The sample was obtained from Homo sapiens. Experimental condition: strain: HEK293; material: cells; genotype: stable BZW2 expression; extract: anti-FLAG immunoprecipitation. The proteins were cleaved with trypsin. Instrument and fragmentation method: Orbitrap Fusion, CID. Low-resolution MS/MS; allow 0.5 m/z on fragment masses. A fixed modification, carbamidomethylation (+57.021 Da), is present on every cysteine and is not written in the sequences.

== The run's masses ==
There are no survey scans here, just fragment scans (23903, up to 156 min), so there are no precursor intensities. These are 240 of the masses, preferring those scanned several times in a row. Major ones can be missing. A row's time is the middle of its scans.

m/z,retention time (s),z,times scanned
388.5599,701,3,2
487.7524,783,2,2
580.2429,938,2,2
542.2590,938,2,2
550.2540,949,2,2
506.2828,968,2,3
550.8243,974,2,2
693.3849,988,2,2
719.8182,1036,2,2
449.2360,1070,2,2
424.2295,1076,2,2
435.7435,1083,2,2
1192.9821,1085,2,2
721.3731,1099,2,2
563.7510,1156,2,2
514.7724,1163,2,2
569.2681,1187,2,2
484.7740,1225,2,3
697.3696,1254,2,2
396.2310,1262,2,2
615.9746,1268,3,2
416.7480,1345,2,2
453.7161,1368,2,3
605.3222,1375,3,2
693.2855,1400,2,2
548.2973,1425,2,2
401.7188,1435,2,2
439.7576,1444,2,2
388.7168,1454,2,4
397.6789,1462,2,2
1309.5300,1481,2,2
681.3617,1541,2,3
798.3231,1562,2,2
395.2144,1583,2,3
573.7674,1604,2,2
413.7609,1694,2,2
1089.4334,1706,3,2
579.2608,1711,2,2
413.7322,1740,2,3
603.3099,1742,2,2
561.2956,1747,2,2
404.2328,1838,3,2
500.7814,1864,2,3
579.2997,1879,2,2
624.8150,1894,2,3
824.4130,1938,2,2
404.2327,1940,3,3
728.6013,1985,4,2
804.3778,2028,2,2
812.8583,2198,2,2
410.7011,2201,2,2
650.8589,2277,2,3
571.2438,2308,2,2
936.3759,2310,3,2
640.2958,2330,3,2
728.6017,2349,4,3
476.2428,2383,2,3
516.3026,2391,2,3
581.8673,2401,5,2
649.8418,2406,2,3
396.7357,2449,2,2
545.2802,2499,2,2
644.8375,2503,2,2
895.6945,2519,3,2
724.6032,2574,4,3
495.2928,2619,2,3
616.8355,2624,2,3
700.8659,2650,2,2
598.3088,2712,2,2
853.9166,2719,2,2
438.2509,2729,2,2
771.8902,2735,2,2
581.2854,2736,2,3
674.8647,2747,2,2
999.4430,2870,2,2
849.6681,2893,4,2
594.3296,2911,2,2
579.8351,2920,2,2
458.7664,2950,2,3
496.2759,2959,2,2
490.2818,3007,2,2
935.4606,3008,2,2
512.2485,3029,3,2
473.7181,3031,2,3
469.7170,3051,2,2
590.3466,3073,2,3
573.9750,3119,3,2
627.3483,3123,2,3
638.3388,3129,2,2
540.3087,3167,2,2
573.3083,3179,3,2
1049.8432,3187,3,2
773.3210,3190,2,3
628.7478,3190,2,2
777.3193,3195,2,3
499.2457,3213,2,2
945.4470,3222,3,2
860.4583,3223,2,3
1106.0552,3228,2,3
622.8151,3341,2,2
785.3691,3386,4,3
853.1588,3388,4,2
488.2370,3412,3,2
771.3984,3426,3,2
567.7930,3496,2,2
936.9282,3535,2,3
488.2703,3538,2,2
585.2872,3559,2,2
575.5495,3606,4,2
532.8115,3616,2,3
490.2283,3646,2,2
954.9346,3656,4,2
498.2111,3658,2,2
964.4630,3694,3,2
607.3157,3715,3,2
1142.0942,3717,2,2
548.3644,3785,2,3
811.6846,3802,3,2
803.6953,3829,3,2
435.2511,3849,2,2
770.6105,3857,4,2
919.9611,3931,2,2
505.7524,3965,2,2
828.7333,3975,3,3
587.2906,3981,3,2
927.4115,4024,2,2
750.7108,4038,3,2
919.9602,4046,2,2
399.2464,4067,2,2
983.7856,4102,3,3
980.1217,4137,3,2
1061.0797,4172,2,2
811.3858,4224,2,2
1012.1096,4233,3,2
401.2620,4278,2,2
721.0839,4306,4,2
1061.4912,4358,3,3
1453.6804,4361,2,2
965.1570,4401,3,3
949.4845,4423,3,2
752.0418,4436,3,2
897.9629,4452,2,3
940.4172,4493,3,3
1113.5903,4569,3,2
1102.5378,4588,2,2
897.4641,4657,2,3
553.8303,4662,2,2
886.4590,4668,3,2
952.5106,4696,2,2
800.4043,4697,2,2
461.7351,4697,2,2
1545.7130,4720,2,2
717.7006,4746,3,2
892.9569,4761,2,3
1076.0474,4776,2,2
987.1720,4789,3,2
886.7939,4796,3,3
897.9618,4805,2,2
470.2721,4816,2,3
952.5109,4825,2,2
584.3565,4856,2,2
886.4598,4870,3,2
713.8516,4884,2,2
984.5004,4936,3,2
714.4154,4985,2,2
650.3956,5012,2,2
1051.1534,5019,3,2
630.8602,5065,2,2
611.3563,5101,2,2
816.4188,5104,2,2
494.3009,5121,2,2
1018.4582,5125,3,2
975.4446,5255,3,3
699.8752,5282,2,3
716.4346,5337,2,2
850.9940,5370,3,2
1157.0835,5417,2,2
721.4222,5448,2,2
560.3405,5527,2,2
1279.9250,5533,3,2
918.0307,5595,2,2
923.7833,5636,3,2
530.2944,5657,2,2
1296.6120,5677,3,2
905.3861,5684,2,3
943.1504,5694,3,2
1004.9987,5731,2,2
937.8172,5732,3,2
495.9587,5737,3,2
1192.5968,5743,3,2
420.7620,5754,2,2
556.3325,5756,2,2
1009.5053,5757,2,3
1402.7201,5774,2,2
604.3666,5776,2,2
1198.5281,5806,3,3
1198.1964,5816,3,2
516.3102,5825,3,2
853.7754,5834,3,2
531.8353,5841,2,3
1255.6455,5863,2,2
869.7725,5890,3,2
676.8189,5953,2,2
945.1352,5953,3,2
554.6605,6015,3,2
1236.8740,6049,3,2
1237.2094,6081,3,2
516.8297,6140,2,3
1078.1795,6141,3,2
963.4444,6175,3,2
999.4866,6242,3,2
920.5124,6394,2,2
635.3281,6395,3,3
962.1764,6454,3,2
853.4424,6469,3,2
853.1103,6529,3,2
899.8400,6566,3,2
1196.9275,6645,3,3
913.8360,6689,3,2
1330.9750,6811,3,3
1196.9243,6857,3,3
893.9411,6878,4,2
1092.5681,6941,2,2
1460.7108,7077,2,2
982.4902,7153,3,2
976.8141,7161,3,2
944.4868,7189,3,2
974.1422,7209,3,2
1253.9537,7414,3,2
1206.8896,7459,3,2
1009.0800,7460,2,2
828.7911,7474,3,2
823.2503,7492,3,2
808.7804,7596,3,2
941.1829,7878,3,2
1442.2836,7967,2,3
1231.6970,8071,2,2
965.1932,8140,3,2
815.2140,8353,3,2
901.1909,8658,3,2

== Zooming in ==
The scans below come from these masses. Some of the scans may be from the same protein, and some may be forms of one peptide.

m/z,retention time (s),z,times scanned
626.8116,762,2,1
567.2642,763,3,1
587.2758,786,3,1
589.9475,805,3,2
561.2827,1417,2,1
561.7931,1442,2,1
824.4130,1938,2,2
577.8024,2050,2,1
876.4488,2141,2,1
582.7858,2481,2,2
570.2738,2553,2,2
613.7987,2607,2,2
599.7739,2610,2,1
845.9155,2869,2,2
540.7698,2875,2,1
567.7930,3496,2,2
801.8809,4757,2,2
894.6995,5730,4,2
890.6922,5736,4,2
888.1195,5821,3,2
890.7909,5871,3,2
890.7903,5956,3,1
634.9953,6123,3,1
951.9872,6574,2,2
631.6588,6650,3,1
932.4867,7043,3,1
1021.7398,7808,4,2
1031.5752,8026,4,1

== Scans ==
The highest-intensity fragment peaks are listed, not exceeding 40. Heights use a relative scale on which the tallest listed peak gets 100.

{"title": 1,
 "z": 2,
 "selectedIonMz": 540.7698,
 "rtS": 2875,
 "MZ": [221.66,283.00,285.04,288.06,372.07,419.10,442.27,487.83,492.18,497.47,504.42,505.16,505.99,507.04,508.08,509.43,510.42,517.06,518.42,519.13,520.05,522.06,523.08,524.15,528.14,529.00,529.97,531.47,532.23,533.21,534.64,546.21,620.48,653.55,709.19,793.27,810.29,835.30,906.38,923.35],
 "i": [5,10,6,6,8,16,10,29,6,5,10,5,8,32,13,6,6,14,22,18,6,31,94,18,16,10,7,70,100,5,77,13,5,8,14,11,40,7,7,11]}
Peak annotations:
288.06	y2
372.07	b3
517.06	b4-H2O
528.14	y4-H2O
531.47	precursor-H2O^2
546.21	y4
709.19	y5
793.27	b6
810.29	y6
923.35	y7
Sequences that fit:
- [Carbamyl]-NITYEELR, highly likely, 85%
Protein: OCIA domain-containing protein 1 (OCIAD1, Q9NX40)

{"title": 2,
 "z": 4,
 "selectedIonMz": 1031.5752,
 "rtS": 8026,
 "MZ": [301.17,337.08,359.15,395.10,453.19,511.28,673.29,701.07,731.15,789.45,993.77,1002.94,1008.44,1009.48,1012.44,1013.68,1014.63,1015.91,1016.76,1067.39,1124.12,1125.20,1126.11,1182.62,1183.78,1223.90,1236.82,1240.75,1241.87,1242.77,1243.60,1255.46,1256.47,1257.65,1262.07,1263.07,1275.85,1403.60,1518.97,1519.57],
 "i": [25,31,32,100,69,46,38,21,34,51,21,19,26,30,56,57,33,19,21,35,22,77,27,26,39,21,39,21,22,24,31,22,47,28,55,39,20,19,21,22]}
Peak annotations:
337.08	b7^2
359.15	y3
511.28	y5-H2O
673.29	b7
731.15	b22^3
1236.82	y36^3
1240.75	y23^2
1243.60	b13
Sequences that fit:
- ALKTATSLAEGLSLVVSPDSIHSVAPENEGRLVHIIGALR via the M+2 peak, less likely, 35%
Protein: Transmembrane protein 43 (TMEM43, Q9BTV4), if the peptide is right

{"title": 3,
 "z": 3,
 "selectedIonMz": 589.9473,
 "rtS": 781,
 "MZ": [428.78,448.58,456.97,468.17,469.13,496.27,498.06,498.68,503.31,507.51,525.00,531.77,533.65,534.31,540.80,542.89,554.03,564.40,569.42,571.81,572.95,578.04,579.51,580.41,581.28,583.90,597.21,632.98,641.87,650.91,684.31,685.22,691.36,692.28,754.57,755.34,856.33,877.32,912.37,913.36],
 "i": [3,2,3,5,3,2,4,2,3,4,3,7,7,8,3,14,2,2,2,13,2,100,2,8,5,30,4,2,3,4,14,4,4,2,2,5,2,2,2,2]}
Peak annotations:
468.17	y4
542.89	b10^2
583.90	precursor-H2O^3
597.21	y5
650.91	b12^2
684.31	y6
685.22	y6 13C
755.34	y7
856.33	y8
912.37	b8
Sequences that fit:
- ELHNTPYGTASEPSEK[Label:13C(6)15N(2)], highly likely, 90%
Protein: BTB/POZ domain-containing protein KCTD5 (KCTD5, Q9NXV2)

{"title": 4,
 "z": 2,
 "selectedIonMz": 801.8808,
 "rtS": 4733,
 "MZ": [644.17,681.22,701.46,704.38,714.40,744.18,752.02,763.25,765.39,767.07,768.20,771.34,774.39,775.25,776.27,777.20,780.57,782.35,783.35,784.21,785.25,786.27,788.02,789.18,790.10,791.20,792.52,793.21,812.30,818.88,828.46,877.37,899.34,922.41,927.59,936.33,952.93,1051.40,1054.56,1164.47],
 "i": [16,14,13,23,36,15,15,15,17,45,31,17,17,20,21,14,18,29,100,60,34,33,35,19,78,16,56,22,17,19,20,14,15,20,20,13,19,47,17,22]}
Peak annotations:
681.22	b6
704.38	y6
775.25	y7
792.52	precursor-H2O^2
828.46	b7
899.34	b8
922.41	y8
1051.40	y9
1164.47	y10
Sequences that fit:
- GYAFIEFASFEDAK[Label:13C(6)15N(2)], more likely than not, 70%
Protein: Nucleolin (NCL, P19338), if the peptide is right

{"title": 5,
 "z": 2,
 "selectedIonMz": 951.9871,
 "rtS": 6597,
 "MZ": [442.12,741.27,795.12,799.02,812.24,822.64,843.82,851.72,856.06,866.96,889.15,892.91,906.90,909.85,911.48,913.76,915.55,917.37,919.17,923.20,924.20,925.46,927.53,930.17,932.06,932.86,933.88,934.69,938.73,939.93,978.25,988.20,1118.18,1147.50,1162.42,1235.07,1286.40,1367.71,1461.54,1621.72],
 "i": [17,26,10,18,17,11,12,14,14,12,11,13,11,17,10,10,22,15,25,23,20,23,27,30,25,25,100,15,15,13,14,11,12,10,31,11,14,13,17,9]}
Peak annotations:
442.12	y3
741.27	y6
795.12	y7-NH3
812.24	y7
925.46	y8
978.25	b8
1162.42	b10
1286.40	y11
1461.54	b13
1621.72	b14
Sequences that fit:
- ETCLITFLLAGIECPR[Label:13C(6)15N(4)], more likely than not, 65%
Protein: Staphylococcal nuclease domain-containing protein 1 (SND1, Q7KZF4), if the peptide is right

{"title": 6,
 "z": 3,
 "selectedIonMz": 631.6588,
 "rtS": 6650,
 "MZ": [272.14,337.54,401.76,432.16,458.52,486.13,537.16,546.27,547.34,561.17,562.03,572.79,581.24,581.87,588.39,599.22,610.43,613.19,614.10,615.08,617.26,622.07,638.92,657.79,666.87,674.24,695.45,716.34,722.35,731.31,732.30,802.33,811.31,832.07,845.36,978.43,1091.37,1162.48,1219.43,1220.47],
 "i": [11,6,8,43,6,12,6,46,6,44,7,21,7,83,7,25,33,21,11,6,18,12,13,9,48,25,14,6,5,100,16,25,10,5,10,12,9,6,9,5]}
Peak annotations:
272.14	y2
337.54	y5^2
401.76	y7^2
432.16	y3
458.52	y8^2
486.13	b4-H2O
537.16	b9-H2O^2
546.27	b9^2
561.17	y4
562.03	y4 13C
572.79	b10-H2O^2
581.87	b10^2
588.39	y10^2
599.22	b5-H2O
610.43	b11^2
617.26	b5
638.92	y11^2
657.79	b12-H2O^2
666.87	b12^2
674.24	y5
695.45	y12^2
722.35	b13-H2O^2
731.31	y6
732.30	y6 13C
802.33	y7
811.31	b14^2
832.07	y14^2
978.43	b8
1162.48	b10
Sequences that fit:
- ETCLITFLLAGIECPR, almost certain, 99%
Protein: Staphylococcal nuclease domain-containing protein 1 (SND1, Q7KZF4)

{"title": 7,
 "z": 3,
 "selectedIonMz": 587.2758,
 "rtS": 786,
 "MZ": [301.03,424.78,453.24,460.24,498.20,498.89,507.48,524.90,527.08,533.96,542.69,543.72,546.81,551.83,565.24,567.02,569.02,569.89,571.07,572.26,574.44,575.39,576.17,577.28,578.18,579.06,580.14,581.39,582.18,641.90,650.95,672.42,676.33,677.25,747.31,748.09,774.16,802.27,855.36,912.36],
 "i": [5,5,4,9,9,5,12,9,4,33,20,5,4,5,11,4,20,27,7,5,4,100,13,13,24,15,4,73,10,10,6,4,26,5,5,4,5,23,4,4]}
Compared with scan 3, the neutral mass is about 8.01 Da lighter. Shared peaks include scan 3's b8, b10^2 and b12^2. Moved by the same mass: that scan's y4 to 460.24, y6 to 676.33, y7 to 747.31.
Peak annotations:
424.78	y8^2
453.24	y9^2
460.24	y4
498.20	b9-H2O^2
507.48	b9^2
533.96	b10-H2O^2
542.69	b10^2
577.28	b5-H2O or b11-H2O^2
581.39	precursor-H2O^3
641.90	b12-H2O^2
650.95	b12^2
676.33	y6
677.25	y6 13C
747.31	y7
855.36	b7
912.36	b8
Sequences that fit:
- ELHNTPYGTASEPSEK, highly likely, 90%
Protein: BTB/POZ domain-containing protein KCTD5 (KCTD5, Q9NXV2)

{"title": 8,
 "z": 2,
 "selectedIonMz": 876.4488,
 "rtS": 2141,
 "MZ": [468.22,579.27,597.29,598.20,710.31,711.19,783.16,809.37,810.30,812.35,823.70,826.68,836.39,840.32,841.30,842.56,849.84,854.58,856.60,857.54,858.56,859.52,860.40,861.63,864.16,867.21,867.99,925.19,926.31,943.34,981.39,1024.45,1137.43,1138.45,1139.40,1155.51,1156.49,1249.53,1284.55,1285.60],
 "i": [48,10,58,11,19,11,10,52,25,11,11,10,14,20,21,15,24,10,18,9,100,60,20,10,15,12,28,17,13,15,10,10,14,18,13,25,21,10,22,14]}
Peak annotations:
468.22	y4
597.29	y5
598.20	y5 13C
710.31	y6
711.19	y6 13C
809.37	y7
810.30	y7 13C
812.35	b8-H2O or y15^2
943.34	b9
1024.45	b10-H2O
1137.43	b11-H2O
1138.45	b11-NH3
1139.40	b11-NH3 13C
1155.51	b11
1156.49	b11 13C
1284.55	b12
1285.60	b12 13C
Sequences that fit:
- ELNNSTNGIVIEPSEK[Label:13C(6)15N(2)], highly likely, 90%
Protein: BTB/POZ domain-containing protein KCTD2 (KCTD2, Q14681)

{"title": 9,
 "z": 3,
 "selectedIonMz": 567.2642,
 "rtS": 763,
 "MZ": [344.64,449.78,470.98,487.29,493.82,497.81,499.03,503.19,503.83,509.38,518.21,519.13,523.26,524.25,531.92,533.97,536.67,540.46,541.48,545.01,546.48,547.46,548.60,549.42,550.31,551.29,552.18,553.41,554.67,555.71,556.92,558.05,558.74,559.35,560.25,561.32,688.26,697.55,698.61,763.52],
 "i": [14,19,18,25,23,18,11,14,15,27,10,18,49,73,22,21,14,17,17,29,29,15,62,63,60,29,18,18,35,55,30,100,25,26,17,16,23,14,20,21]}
Peak annotations:
449.78	b10^2
487.29	y4-NH3
493.82	y9^2
555.71	b12^2
688.26	y6
763.52	y15^2
Sequences that fit:
- SSPSGPSNPSNPSVEEK, highly likely, 90%
Protein: BRI3-binding protein (BRI3BP, Q8WY22)

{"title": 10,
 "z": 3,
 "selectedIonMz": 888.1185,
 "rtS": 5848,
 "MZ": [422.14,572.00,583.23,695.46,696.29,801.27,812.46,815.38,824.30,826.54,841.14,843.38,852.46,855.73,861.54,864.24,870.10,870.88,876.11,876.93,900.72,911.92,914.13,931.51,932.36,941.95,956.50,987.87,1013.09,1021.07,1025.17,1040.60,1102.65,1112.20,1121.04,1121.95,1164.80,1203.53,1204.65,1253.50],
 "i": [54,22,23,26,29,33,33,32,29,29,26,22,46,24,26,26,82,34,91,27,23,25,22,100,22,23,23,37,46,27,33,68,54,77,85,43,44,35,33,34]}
Peak annotations:
583.23	y4
696.29	y5
824.30	y6
861.54	b17-H2O^2
870.10	b17^2
1040.60	b20^2
1253.50	y11
Sequences that fit:
- SLIFDQSGTYLALGGTDVQIYICK, about even, 60%
Protein: Pre-mRNA-processing factor 19 (PRPF19, Q9UMS4), if the peptide is right

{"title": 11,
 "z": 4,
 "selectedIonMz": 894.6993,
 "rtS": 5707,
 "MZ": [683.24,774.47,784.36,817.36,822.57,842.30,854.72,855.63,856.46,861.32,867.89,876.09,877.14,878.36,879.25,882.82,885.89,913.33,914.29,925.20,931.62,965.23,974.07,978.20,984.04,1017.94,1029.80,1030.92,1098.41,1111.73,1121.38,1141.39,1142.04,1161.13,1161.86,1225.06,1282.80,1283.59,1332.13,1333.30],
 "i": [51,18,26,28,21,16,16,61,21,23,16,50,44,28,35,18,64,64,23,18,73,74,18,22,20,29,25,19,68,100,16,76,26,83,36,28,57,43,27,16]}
Peak annotations:
683.24	y6
784.36	y7
817.36	b21^3
855.63	b22^3
913.33	y8
914.29	y8 13C
931.62	b24^3
965.23	b25^3
1017.94	b27^3
1029.80	b18^2
1098.41	b29^3
1111.73	b19^2
1141.39	b30^3
1161.13	b20^2
1225.06	b21^2
1282.80	b22^2
1332.13	b23^2
Sequences that fit:
- SASYK[Label:13C(6)15N(2)]PVFVTEITDDLHFYVQDVETGTQLEK[Label:13C(6)15N(2)], highly likely, 90%
Protein: Staphylococcal nuclease domain-containing protein 1 (SND1, Q7KZF4)

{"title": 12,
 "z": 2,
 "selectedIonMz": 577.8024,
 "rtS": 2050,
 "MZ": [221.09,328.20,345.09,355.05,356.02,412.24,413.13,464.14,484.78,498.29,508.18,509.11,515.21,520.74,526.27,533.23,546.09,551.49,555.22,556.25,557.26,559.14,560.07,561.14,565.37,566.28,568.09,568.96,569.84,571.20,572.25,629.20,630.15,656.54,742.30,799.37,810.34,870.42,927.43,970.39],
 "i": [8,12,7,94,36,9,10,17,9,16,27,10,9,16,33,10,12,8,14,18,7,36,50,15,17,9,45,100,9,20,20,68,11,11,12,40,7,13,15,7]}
Peak annotations:
328.20	a5
345.09	y2
413.13	b6
464.14	y10^2
498.29	a7 or y4-NH3
508.18	b7-H2O
509.11	b7-H2O 13C
515.21	y4
520.74	y11^2
526.27	b7
555.22	y5-NH3
565.37	b8-H2O
568.96	precursor-H2O^2
572.25	y5
629.20	y6
630.15	y6 13C
742.30	y7
799.37	y8
810.34	b11
870.42	y9
927.43	y10
970.39	b12
Sequences that fit:
- GGIGAGLGGGLCR[Label:13C(6)15N(4)], almost certain, 99%
Protein: BTB/POZ domain-containing protein KCTD5 (KCTD5, Q9NXV2)

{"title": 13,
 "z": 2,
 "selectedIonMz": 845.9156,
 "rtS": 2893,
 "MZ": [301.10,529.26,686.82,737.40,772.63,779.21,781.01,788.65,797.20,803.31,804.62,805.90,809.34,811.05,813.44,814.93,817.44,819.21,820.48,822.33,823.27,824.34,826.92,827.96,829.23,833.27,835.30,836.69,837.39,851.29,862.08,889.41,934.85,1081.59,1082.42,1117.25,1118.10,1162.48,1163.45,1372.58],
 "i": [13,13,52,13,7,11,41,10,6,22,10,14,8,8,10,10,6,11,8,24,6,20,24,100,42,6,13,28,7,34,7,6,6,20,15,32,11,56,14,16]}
Peak annotations:
301.10	b3-H2O
529.26	b5
686.82	y13^2
737.40	y14^2
781.01	y15^2
822.33	b8-H2O
823.27	b8-H2O 13C
833.27	y8-H2O
836.69	precursor-H2O^2
851.29	y8
1162.48	y11
1163.45	y11 13C
1372.58	y13
Sequences that fit:
- [Carbamyl]-SSTPLPTISSSAENTR, less likely, 35%
Protein: Lamina-associated polypeptide 2, isoforms beta/gamma (TMPO, P42167), if the peptide is right

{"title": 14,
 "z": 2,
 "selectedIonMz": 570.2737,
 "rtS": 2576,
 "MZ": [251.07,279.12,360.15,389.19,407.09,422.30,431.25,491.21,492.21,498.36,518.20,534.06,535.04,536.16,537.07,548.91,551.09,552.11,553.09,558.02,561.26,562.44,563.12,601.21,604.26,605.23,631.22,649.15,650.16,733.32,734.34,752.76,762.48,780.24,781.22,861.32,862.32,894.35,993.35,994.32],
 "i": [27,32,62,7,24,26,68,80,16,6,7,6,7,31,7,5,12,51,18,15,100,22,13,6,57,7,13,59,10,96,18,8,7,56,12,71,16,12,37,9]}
Peak annotations:
251.07	a2
279.12	b2
360.15	y3
389.19	b3-H2O
407.09	b3
422.30	y7-H2O^2
431.25	y7^2
491.21	y4
492.21	y4 13C
518.20	b4-H2O
536.16	b4
537.07	b4 13C
561.26	precursor-H2O^2
604.26	y5
605.23	y5 13C
631.22	b5-H2O
649.15	b5
650.16	b5 13C
733.32	y6
734.34	y6 13C
780.24	b6
781.22	b6 13C
861.32	y7
862.32	y7 13C
894.35	b7
993.35	b8
994.32	b8 13C
Sequences that fit:
- DYQELMNVK, almost certain, 99%
Protein: Keratin, type II cytoskeletal 2 epidermal (KRT2, P35908) (or a close relative), a common contaminant

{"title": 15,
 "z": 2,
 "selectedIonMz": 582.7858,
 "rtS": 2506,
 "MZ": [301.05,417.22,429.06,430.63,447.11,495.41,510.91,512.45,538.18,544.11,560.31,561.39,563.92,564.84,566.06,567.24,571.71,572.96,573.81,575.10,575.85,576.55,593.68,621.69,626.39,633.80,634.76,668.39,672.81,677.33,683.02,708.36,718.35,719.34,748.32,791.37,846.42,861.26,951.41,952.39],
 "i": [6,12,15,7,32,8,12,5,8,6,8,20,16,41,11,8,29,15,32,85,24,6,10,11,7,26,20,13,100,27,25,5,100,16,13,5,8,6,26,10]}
Peak annotations:
301.05	b3-H2O
417.22	y3
429.06	b4-H2O
447.11	b4
510.91	y9^2
544.11	b5
573.81	precursor-H2O^2
718.35	y6
719.34	y6 13C
748.32	b7
846.42	y7
861.26	b8
Sequences that fit:
- [Carbamyl]-TSSQPGFLER, highly likely, 85%
Protein: Transmembrane protein 43 (TMEM43, Q9BTV4)

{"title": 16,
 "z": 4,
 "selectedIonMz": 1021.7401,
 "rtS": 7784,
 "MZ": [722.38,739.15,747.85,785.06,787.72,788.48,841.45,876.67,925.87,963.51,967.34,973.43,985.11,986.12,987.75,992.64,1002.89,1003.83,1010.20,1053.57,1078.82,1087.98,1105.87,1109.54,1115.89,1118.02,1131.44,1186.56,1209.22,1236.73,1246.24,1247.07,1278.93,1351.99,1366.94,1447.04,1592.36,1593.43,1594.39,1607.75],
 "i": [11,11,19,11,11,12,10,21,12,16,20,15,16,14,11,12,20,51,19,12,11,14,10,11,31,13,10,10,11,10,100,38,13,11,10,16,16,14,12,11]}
Peak annotations: -
Sequences that fit: unassigned

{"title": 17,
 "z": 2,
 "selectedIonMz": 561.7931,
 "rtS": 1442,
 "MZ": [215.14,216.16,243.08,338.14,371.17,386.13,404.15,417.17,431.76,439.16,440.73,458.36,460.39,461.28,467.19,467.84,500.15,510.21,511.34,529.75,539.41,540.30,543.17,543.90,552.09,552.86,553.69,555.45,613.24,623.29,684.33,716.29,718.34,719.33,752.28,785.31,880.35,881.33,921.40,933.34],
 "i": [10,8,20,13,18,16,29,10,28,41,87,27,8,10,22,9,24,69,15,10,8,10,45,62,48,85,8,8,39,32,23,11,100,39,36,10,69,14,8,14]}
Peak annotations:
215.14	a2
243.08	b2
338.14	y2
371.17	b3
439.16	y3
440.73	y7^2
500.15	b4
510.21	y4
511.34	y4 13C
552.86	precursor-H2O^2
613.24	b5
623.29	y5
684.33	b6
752.28	y6
785.31	b7
880.35	y7
881.33	y7 13C
Sequences that fit:
- LEQEIATYR, almost certain, 99%
Protein: Keratin, type I cytoskeletal 16 (KRT16, P08779) (or a close relative), a common contaminant

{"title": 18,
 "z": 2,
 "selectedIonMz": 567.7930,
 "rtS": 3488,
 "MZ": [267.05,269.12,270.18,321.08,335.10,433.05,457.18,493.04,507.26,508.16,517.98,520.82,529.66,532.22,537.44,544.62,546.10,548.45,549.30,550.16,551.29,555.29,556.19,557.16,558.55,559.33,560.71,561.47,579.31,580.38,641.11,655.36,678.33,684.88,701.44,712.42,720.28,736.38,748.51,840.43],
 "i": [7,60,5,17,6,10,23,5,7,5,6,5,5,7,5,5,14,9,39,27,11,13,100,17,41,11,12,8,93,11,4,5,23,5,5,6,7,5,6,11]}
Peak annotations:
335.10	y3
457.18	b4
517.98	y9^2
556.19	b5
557.16	b5 13C
558.55	precursor-H2O^2
579.31	y5
580.38	y5 13C
678.33	y6
Sequences that fit:
- [Carbamyl]-GDQLVPFSTK, less likely, 35%
Protein: Transmembrane protein 43 (TMEM43, Q9BTV4), if the peptide is right

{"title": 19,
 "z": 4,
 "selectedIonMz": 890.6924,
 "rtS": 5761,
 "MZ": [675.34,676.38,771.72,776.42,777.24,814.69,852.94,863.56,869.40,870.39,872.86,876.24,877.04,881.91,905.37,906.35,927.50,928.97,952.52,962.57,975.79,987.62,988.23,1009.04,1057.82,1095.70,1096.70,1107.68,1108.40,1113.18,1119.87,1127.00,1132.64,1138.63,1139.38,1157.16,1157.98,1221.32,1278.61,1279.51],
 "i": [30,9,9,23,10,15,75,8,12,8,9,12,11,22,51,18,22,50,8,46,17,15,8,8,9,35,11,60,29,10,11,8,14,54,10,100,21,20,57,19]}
Peak annotations:
675.34	y6
676.38	y6 13C
776.42	y7
777.24	y7 13C
814.69	b21^3
852.94	b22^3
863.56	b8-NH3
905.37	y8
906.35	y8 13C
928.97	b24^3
952.52	b17^2
962.57	b25^3 or b9-NH3
1095.70	b29^3
1107.68	b19^2
1138.63	b30^3
1157.16	b20^2
1221.32	b21^2
1278.61	b22^2
Sequences that fit:
- SASYKPVFVTEITDDLHFYVQDVETGTQLEK, highly likely, 90%
Protein: Staphylococcal nuclease domain-containing protein 1 (SND1, Q7KZF4)

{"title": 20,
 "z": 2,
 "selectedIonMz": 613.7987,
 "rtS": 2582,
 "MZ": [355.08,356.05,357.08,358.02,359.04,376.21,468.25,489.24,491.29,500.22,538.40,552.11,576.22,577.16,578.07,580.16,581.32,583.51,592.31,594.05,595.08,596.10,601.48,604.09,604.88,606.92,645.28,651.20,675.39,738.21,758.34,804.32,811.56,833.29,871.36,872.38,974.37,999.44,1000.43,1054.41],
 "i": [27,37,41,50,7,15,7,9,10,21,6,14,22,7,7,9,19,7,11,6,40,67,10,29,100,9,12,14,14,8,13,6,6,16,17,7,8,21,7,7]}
Peak annotations:
376.21	y3
489.24	y4
552.11	b4
576.22	y5
577.16	y5 13C
604.88	precursor-H2O^2
651.20	b5
675.39	y6
738.21	b6
804.32	y7
833.29	b7-H2O
1054.41	y9
Sequences that fit:
- [Carbamyl]-ESYEVSLTQK, highly likely, 85%
Protein: OCIA domain-containing protein 1 (OCIAD1, Q9NX40)

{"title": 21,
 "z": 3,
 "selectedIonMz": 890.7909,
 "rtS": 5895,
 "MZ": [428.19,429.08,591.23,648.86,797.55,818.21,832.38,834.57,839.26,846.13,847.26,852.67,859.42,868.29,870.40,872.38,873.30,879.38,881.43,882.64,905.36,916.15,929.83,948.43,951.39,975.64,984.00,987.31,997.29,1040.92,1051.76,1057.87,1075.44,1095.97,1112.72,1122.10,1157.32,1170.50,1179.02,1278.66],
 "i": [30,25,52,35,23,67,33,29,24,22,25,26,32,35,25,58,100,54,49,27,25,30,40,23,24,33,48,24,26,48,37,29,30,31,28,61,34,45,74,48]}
Peak annotations:
428.19	y3
591.23	y4
648.86	b12^2
832.38	y6
852.67	y15-H2O^2
870.40	b17^2
984.00	y18^2 or b19^2
1040.92	b20^2
1122.10	b21^2
1179.02	y21^2 or b22^2
Sequences that fit:
- SLIFDQSGTYLALGGTDVQIYICK[Label:13C(6)15N(2)], highly likely, 90%
Protein: Pre-mRNA-processing factor 19 (PRPF19, Q9UMS4)

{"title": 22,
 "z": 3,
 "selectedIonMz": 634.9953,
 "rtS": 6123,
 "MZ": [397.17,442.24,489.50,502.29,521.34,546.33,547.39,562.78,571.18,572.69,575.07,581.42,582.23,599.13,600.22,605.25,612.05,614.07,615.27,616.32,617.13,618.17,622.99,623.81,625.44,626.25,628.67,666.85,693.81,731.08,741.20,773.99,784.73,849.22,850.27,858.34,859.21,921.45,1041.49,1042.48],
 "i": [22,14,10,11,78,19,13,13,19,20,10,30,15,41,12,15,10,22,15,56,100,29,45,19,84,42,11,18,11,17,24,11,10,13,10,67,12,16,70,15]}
Peak annotations:
442.24	y3
489.50	b8^2
546.33	b9^2
571.18	y4
572.69	b10-H2O^2
599.13	b5-H2O
600.22	b5-H2O 13C
617.13	b5
618.17	b5 13C
666.85	b12^2
741.20	y6
Sequences that fit:
- ETCLITFLLAGIECPR[Label:13C(6)15N(4)], about even, 45%
Protein: Staphylococcal nuclease domain-containing protein 1 (SND1, Q7KZF4), if the peptide is right

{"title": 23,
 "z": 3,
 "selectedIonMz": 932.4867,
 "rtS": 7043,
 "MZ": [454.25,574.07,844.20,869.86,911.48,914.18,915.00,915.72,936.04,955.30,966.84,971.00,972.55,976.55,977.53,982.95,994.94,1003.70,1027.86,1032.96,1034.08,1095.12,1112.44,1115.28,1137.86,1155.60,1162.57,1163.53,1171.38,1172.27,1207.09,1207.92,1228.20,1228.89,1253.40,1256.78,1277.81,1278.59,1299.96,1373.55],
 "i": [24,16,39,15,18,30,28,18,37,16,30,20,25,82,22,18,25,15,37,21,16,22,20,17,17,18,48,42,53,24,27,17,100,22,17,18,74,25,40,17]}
Peak annotations:
454.25	y4 or b5
911.48	y8
1115.28	b21^2
1155.60	y10
1162.57	b22-H2O^2 or y21-H2O^2
1171.38	b22^2 or y21^2
1207.09	y22^2
1228.20	b23^2
1256.78	y23^2
1277.81	b24^2
Sequences that fit:
- GILVASDSGAVELWELDENETLIVSK[Label:13C(6)15N(2)], about even, 60%
Protein: Methylosome protein WDR77 (WDR77, Q9BQA1), if the peptide is right

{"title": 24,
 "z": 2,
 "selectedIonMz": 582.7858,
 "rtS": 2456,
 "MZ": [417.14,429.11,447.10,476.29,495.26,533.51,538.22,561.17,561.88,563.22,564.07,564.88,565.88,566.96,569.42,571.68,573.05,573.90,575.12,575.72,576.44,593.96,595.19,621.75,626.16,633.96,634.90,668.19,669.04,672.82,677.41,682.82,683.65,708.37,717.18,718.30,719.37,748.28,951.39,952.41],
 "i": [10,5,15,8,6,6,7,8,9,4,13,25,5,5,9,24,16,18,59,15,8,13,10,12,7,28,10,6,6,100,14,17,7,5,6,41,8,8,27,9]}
Peak annotations:
417.14	y3
429.11	b4-H2O
447.10	b4
573.90	precursor-H2O^2
718.30	y6
719.37	y6 13C
748.28	b7
Sequences that fit:
- [Carbamyl]-TSSQPGFLER, less likely, 35%
Protein: Transmembrane protein 43 (TMEM43, Q9BTV4), if the peptide is right

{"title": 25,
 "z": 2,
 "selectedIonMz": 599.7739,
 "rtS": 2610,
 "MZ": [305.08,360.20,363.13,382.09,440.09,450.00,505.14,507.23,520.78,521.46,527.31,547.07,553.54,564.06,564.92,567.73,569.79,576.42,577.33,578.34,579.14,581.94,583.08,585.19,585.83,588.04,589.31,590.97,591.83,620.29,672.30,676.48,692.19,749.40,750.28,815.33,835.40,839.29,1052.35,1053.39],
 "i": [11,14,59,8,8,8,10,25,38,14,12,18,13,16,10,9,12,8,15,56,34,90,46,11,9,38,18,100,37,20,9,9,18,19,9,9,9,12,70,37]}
Compared with scan 14, this peptide measures about 59.00 Da heavier. Shared peaks include that scan's y3. Shifted by that mass: that scan's b6 to 839.29, b8 to 1052.35.
Peak annotations:
305.08	b2-NH3
360.20	y3
450.00	b3
507.23	y4
520.78	y8^2
590.97	precursor-H2O^2
620.29	y5
692.19	b5
749.40	y6
750.28	y6 13C
839.29	b6
1052.35	b8
1053.39	b8 13C
Sequences that fit:
- [Carbamyl]-DYQELM[Oxidation]NVK, highly likely, 85%
Protein: Keratin, type II cytoskeletal 2 epidermal (KRT2, P35908) (or a close relative), a common contaminant

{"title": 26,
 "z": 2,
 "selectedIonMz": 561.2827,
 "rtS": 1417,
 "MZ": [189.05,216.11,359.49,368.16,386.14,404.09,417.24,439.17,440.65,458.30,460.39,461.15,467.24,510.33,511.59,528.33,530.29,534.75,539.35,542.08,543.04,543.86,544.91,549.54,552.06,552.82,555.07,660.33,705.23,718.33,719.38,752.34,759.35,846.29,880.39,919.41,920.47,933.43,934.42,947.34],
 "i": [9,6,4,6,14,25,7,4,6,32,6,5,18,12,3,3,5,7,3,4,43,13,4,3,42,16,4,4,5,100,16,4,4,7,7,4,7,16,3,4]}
Against scan 15, the neutral mass is about 43.01 Da lighter. Recurring here: that scan's y3 and y6. Shifted by that mass: that scan's b4 to 404.09, b7 to 705.23.
Peak annotations:
189.05	b2
386.14	b4-H2O
404.09	b4
417.24	y3
458.30	y8-H2O^2
467.24	y8^2
530.29	a6
552.06	precursor-H2O^2
705.23	b7
718.33	y6
719.38	y6 13C
919.41	a9
933.43	y8
934.42	y8 13C
947.34	b9
Sequences that fit:
- TSSQPGFLER, almost certain, 99%
Protein: Transmembrane protein 43 (TMEM43, Q9BTV4)

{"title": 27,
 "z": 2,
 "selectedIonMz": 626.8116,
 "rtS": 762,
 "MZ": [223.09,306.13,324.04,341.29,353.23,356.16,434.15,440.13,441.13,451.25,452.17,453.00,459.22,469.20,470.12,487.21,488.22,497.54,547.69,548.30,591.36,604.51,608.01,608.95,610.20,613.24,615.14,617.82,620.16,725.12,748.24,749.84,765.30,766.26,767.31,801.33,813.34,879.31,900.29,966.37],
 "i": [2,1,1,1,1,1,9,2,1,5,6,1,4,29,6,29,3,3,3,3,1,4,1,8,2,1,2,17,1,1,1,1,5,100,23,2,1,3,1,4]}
Peak annotations:
440.13	y4
459.22	a5
469.20	b5-H2O
487.21	b5
488.22	b5 13C
547.69	y10^2
617.82	precursor-H2O^2
766.26	y7
767.31	y7 13C
879.31	y8
900.29	b9
966.37	y9
Sequences that fit:
- GTQSIPNDSPAR[Label:13C(6)15N(4)], almost certain, 99%
Protein: Coordinator of PRMT5 and differentiation stimulator (COPRS, Q9NQ92)

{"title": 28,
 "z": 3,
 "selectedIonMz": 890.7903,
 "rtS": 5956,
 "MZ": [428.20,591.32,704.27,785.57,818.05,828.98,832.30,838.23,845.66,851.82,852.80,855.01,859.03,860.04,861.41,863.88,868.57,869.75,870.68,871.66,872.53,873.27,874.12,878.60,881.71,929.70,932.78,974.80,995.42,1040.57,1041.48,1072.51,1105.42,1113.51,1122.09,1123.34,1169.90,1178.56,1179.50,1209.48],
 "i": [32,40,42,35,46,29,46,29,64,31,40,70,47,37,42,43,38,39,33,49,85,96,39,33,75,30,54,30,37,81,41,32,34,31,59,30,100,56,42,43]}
Same precursor as scan 21. Recurring here: scan 21's b20^2, b21^2, y3, y4 and y6.
Peak annotations:
428.20	y3
591.32	y4
704.27	y5 or b6
832.30	y6
861.41	y15^2
1040.57	b20^2
1105.42	y20^2
1122.09	b21^2
1178.56	b22^2
Sequences that fit:
- SLIFDQSGTYLALGGTDVQIYICK[Label:13C(6)15N(2)], highly likely, 90%
Protein: Pre-mRNA-processing factor 19 (PRPF19, Q9UMS4)

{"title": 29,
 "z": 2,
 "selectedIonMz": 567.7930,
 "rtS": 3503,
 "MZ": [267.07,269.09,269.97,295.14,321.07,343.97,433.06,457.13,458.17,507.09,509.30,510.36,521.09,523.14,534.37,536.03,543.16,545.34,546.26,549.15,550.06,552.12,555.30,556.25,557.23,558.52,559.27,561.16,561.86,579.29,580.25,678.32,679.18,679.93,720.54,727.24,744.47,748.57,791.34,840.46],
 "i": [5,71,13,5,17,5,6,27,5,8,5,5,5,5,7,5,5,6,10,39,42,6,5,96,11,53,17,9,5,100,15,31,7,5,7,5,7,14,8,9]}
Peak annotations:
343.97	b3
457.13	b4
458.17	b4 13C
556.25	b5
557.23	b5 13C
558.52	precursor-H2O^2
561.16	y5-H2O
579.29	y5
580.25	y5 13C
678.32	y6
679.18	y6 13C
791.34	y7
Sequences that fit:
- [Carbamyl]-GDQLVPFSTK, less likely, 35%
Protein: Transmembrane protein 43 (TMEM43, Q9BTV4), if the peptide is right

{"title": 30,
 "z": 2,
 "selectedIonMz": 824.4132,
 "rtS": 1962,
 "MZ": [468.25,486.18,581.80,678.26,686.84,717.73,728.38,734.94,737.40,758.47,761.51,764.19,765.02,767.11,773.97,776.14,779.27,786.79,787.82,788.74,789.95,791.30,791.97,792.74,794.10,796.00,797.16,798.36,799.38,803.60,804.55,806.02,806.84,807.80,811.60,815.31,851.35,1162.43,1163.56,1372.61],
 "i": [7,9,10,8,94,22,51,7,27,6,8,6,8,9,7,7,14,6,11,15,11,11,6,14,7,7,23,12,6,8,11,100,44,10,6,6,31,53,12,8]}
Peak annotations:
468.25	b5-H2O
486.18	b5
581.80	y11^2
686.84	y13^2
728.38	y14-H2O^2
737.40	y14^2
764.19	y7
779.27	b8-H2O
797.16	b8
798.36	b8 13C
815.31	precursor-H2O^2
851.35	y8
1162.43	y11
1163.56	y11 13C
Sequences that fit:
- SSTPLPTISSSAENTR, highly likely, 90%
Protein: Lamina-associated polypeptide 2, isoforms beta/gamma (TMPO, P42167)

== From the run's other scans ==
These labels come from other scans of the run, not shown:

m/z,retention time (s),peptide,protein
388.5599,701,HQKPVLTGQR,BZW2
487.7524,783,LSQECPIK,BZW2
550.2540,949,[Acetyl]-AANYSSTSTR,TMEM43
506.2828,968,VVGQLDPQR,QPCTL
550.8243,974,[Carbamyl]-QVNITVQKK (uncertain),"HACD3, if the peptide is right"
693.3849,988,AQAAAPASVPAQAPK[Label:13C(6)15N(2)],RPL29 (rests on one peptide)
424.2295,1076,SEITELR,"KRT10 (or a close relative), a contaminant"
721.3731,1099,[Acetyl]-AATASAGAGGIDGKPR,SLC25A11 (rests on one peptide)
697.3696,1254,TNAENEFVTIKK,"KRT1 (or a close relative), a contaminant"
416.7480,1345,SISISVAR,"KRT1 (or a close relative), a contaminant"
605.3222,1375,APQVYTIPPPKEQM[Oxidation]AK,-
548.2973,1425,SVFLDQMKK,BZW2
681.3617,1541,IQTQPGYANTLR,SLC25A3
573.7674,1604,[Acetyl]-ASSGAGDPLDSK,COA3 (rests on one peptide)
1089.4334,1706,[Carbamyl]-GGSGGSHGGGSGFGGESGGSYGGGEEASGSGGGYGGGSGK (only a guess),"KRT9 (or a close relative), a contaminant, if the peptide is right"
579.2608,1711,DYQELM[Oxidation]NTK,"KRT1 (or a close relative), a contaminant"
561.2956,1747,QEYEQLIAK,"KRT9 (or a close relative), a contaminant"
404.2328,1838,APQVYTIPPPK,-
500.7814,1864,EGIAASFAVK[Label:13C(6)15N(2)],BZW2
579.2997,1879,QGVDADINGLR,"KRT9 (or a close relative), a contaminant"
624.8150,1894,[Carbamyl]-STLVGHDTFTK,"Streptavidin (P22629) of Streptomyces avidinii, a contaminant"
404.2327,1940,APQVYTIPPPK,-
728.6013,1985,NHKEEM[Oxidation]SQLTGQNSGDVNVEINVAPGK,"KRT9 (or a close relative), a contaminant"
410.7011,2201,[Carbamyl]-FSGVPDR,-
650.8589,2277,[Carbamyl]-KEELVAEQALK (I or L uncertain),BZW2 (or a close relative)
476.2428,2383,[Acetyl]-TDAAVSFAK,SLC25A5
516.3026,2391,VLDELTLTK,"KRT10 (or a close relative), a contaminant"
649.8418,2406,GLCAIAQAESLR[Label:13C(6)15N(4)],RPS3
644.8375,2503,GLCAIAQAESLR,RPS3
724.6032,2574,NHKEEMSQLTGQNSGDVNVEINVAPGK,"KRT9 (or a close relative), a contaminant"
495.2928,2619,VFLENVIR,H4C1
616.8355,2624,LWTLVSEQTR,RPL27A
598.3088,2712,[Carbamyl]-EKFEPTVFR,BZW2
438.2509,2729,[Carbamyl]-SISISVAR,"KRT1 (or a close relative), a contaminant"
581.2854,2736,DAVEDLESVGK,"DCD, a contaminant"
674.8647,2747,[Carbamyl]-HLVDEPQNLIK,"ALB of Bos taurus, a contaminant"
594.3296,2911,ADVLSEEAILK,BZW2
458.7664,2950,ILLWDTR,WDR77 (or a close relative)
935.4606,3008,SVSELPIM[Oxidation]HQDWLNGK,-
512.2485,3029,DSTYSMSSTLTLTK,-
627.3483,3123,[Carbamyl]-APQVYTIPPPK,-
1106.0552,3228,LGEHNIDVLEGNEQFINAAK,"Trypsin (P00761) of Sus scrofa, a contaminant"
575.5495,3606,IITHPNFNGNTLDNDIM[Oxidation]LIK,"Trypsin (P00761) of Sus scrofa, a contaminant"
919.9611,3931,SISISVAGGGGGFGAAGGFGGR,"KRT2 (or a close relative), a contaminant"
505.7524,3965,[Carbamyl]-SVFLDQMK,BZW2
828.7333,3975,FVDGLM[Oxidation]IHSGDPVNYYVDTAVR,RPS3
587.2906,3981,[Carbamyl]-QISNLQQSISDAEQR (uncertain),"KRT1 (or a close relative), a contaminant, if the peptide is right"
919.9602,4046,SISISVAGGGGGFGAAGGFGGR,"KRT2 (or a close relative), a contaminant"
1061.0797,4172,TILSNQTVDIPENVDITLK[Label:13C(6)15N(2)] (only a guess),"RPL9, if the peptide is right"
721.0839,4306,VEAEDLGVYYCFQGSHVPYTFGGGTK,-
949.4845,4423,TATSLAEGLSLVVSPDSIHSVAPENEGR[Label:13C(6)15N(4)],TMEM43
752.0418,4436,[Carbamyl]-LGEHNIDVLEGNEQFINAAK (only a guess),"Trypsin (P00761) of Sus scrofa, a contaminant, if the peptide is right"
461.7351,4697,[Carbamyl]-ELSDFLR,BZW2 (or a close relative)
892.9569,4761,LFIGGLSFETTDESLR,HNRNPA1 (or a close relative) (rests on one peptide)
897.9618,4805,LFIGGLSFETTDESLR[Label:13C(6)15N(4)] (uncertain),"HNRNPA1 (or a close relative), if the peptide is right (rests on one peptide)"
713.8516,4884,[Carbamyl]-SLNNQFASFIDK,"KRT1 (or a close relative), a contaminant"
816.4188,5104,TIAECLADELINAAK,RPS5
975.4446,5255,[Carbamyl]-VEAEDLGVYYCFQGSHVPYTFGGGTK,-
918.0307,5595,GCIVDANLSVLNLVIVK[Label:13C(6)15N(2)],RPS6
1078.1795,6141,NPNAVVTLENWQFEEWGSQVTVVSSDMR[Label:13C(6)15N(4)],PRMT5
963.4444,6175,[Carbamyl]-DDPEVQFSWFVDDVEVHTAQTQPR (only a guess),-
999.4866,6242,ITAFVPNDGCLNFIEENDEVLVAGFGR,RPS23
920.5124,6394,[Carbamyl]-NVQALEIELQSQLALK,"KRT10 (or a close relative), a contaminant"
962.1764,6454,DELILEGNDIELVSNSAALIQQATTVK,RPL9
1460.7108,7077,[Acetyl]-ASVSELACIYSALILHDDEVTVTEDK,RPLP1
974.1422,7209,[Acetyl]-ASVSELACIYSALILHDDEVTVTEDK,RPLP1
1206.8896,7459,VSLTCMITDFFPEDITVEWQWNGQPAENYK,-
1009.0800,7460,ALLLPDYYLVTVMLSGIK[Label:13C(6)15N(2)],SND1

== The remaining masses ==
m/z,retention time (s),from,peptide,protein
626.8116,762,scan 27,GTQSIPNDSPAR[Label:13C(6)15N(4)],COPRS
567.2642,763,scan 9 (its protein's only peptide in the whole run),SSPSGPSNPSNPSVEEK,BRI3BP (rests on one peptide)
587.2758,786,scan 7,ELHNTPYGTASEPSEK,KCTD5
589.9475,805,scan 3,ELHNTPYGTASEPSEK[Label:13C(6)15N(2)],KCTD5
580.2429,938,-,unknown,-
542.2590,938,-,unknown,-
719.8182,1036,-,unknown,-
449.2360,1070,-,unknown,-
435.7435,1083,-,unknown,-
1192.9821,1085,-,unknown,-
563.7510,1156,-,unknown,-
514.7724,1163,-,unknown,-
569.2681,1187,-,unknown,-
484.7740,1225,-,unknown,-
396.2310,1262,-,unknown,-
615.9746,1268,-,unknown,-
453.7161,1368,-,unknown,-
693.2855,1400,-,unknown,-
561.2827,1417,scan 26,TSSQPGFLER,TMEM43
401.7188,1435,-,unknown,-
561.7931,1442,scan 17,LEQEIATYR,"KRT16 (or a close relative), a contaminant"
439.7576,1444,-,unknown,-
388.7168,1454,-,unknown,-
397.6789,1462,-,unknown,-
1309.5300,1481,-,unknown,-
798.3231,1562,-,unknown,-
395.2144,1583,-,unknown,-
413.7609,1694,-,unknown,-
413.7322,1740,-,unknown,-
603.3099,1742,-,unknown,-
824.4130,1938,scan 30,SSTPLPTISSSAENTR,TMPO
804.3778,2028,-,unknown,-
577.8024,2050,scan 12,GGIGAGLGGGLCR[Label:13C(6)15N(4)],KCTD5
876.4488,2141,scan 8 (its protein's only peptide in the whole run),ELNNSTNGIVIEPSEK[Label:13C(6)15N(2)],KCTD2 (rests on one peptide)
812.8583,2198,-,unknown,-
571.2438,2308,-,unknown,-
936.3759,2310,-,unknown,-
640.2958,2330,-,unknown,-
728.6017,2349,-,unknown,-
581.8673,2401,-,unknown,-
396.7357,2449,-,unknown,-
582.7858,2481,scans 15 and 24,[Carbamyl]-TSSQPGFLER,TMEM43
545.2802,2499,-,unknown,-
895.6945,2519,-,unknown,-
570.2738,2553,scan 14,DYQELMNVK,"KRT2 (or a close relative), a contaminant"
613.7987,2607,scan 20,[Carbamyl]-ESYEVSLTQK,OCIAD1
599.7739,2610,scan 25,[Carbamyl]-DYQELM[Oxidation]NVK,"KRT2 (or a close relative), a contaminant"
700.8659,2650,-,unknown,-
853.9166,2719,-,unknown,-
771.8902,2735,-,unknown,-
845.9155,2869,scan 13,[Carbamyl]-SSTPLPTISSSAENTR (only a guess),"TMPO, if the peptide is right"
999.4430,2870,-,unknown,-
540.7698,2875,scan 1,[Carbamyl]-NITYEELR,OCIAD1
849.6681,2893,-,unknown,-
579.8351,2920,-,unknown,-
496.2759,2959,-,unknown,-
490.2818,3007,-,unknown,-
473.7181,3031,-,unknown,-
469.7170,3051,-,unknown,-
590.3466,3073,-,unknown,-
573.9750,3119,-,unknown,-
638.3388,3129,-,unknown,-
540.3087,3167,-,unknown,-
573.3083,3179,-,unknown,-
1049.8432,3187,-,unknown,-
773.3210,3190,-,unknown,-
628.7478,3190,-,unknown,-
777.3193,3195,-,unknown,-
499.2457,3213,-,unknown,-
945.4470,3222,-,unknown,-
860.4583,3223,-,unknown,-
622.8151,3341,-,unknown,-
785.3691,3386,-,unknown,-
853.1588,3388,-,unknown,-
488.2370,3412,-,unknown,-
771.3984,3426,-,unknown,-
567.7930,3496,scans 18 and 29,[Carbamyl]-GDQLVPFSTK (only a guess),"TMEM43, if the peptide is right"
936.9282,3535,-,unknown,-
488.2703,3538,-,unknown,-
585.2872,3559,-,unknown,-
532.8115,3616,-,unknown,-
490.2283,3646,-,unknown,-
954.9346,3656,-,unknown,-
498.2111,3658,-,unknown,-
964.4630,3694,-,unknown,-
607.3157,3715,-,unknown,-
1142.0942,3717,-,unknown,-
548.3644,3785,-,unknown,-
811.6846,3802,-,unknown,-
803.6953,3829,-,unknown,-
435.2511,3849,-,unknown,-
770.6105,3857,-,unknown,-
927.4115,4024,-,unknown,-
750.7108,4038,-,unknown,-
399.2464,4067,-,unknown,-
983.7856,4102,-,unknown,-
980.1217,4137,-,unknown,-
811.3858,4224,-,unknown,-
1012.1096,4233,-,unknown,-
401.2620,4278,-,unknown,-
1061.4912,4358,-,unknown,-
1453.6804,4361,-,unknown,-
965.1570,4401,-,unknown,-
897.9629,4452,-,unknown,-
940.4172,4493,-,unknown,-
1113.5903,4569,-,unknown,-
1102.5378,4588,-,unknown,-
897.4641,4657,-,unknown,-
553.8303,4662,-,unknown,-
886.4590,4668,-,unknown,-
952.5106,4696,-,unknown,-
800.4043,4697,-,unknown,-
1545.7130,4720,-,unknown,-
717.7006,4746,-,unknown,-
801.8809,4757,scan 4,GYAFIEFASFEDAK[Label:13C(6)15N(2)] (uncertain),"NCL, if the peptide is right"
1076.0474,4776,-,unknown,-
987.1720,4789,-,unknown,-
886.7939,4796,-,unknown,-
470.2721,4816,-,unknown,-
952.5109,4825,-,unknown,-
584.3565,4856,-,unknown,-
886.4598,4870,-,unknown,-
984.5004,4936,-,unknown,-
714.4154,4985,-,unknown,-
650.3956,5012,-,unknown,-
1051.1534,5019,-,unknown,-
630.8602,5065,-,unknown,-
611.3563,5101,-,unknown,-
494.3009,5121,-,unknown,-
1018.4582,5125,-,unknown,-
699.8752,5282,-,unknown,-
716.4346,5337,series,"likely an ethoxylated polymer, one of a series 44.026 Da apart in neutral mass",-
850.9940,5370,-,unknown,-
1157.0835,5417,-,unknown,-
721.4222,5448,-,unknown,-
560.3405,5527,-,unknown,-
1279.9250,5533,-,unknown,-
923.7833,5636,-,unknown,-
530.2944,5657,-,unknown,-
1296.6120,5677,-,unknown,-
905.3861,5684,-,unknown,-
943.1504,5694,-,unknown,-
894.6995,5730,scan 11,SASYK[Label:13C(6)15N(2)]PVFVTEITDDLHFYVQDVETGTQLEK[Label:13C(6)15N(2)],SND1
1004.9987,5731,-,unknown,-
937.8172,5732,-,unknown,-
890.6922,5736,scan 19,SASYKPVFVTEITDDLHFYVQDVETGTQLEK,SND1
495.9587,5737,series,"likely an ethoxylated polymer, one of a series 44.026 Da apart in neutral mass",-
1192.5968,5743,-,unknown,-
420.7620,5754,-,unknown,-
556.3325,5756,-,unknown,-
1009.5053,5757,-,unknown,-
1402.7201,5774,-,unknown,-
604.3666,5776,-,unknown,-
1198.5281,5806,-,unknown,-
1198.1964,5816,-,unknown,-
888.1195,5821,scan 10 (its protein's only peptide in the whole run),SLIFDQSGTYLALGGTDVQIYICK (uncertain),"PRPF19, if the peptide is right (rests on one peptide)"
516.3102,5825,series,"likely an ethoxylated polymer, one of a series 44.026 Da apart in neutral mass",-
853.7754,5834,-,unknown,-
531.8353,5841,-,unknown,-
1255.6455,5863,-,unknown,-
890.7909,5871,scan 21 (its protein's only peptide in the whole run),SLIFDQSGTYLALGGTDVQIYICK[Label:13C(6)15N(2)],PRPF19 (rests on one peptide)
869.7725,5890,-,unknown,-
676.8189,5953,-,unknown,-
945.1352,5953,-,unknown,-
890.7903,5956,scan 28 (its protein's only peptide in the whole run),SLIFDQSGTYLALGGTDVQIYICK[Label:13C(6)15N(2)],PRPF19 (rests on one peptide)
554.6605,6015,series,"likely an ethoxylated polymer, one of a series 44.026 Da apart in neutral mass",-
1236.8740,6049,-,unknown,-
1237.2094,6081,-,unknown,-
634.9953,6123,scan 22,ETCLITFLLAGIECPR[Label:13C(6)15N(4)] (only a guess),"SND1, if the peptide is right"
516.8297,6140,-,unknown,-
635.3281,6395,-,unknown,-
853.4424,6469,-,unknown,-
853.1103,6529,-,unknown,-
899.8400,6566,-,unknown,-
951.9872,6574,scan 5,ETCLITFLLAGIECPR[Label:13C(6)15N(4)] (uncertain),"SND1, if the peptide is right"
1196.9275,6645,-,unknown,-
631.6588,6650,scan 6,ETCLITFLLAGIECPR,SND1
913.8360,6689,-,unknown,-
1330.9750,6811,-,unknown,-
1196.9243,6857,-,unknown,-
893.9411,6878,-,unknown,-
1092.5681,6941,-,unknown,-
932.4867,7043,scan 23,GILVASDSGAVELWELDENETLIVSK[Label:13C(6)15N(2)] (uncertain),"WDR77, if the peptide is right"
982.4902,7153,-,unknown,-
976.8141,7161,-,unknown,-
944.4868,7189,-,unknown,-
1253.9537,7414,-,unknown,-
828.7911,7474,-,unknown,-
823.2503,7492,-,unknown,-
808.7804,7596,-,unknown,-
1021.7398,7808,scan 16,unknown,-
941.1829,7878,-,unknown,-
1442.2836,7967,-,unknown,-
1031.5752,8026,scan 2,ALKTATSLAEGLSLVVSPDSIHSVAPENEGRLVHIIGALR via the M+2 peak (only a guess),"TMEM43, if the peptide is right"
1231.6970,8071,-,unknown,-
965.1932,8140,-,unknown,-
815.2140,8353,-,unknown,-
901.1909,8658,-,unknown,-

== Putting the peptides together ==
- Scans 1 and 20: 2 peptides of OCIA domain-containing protein 1 (OCIAD1, Q9NX40). These scans cover residues 196-203 and 208-217 of its 245 residues.
- Scans 3, 7 and 12: 2 peptides of BTB/POZ domain-containing protein KCTD5 (KCTD5, Q9NXV2). These scans cover residues 14-26 and 208-223 of its 234 residues.
- Scans 6, 11 and 19: 2 peptides of Staphylococcal nuclease domain-containing protein 1 (SND1, Q7KZF4). These scans cover residues 547-562 and 679-709 of its 910 residues. Scans 5 and 22 may belong here too.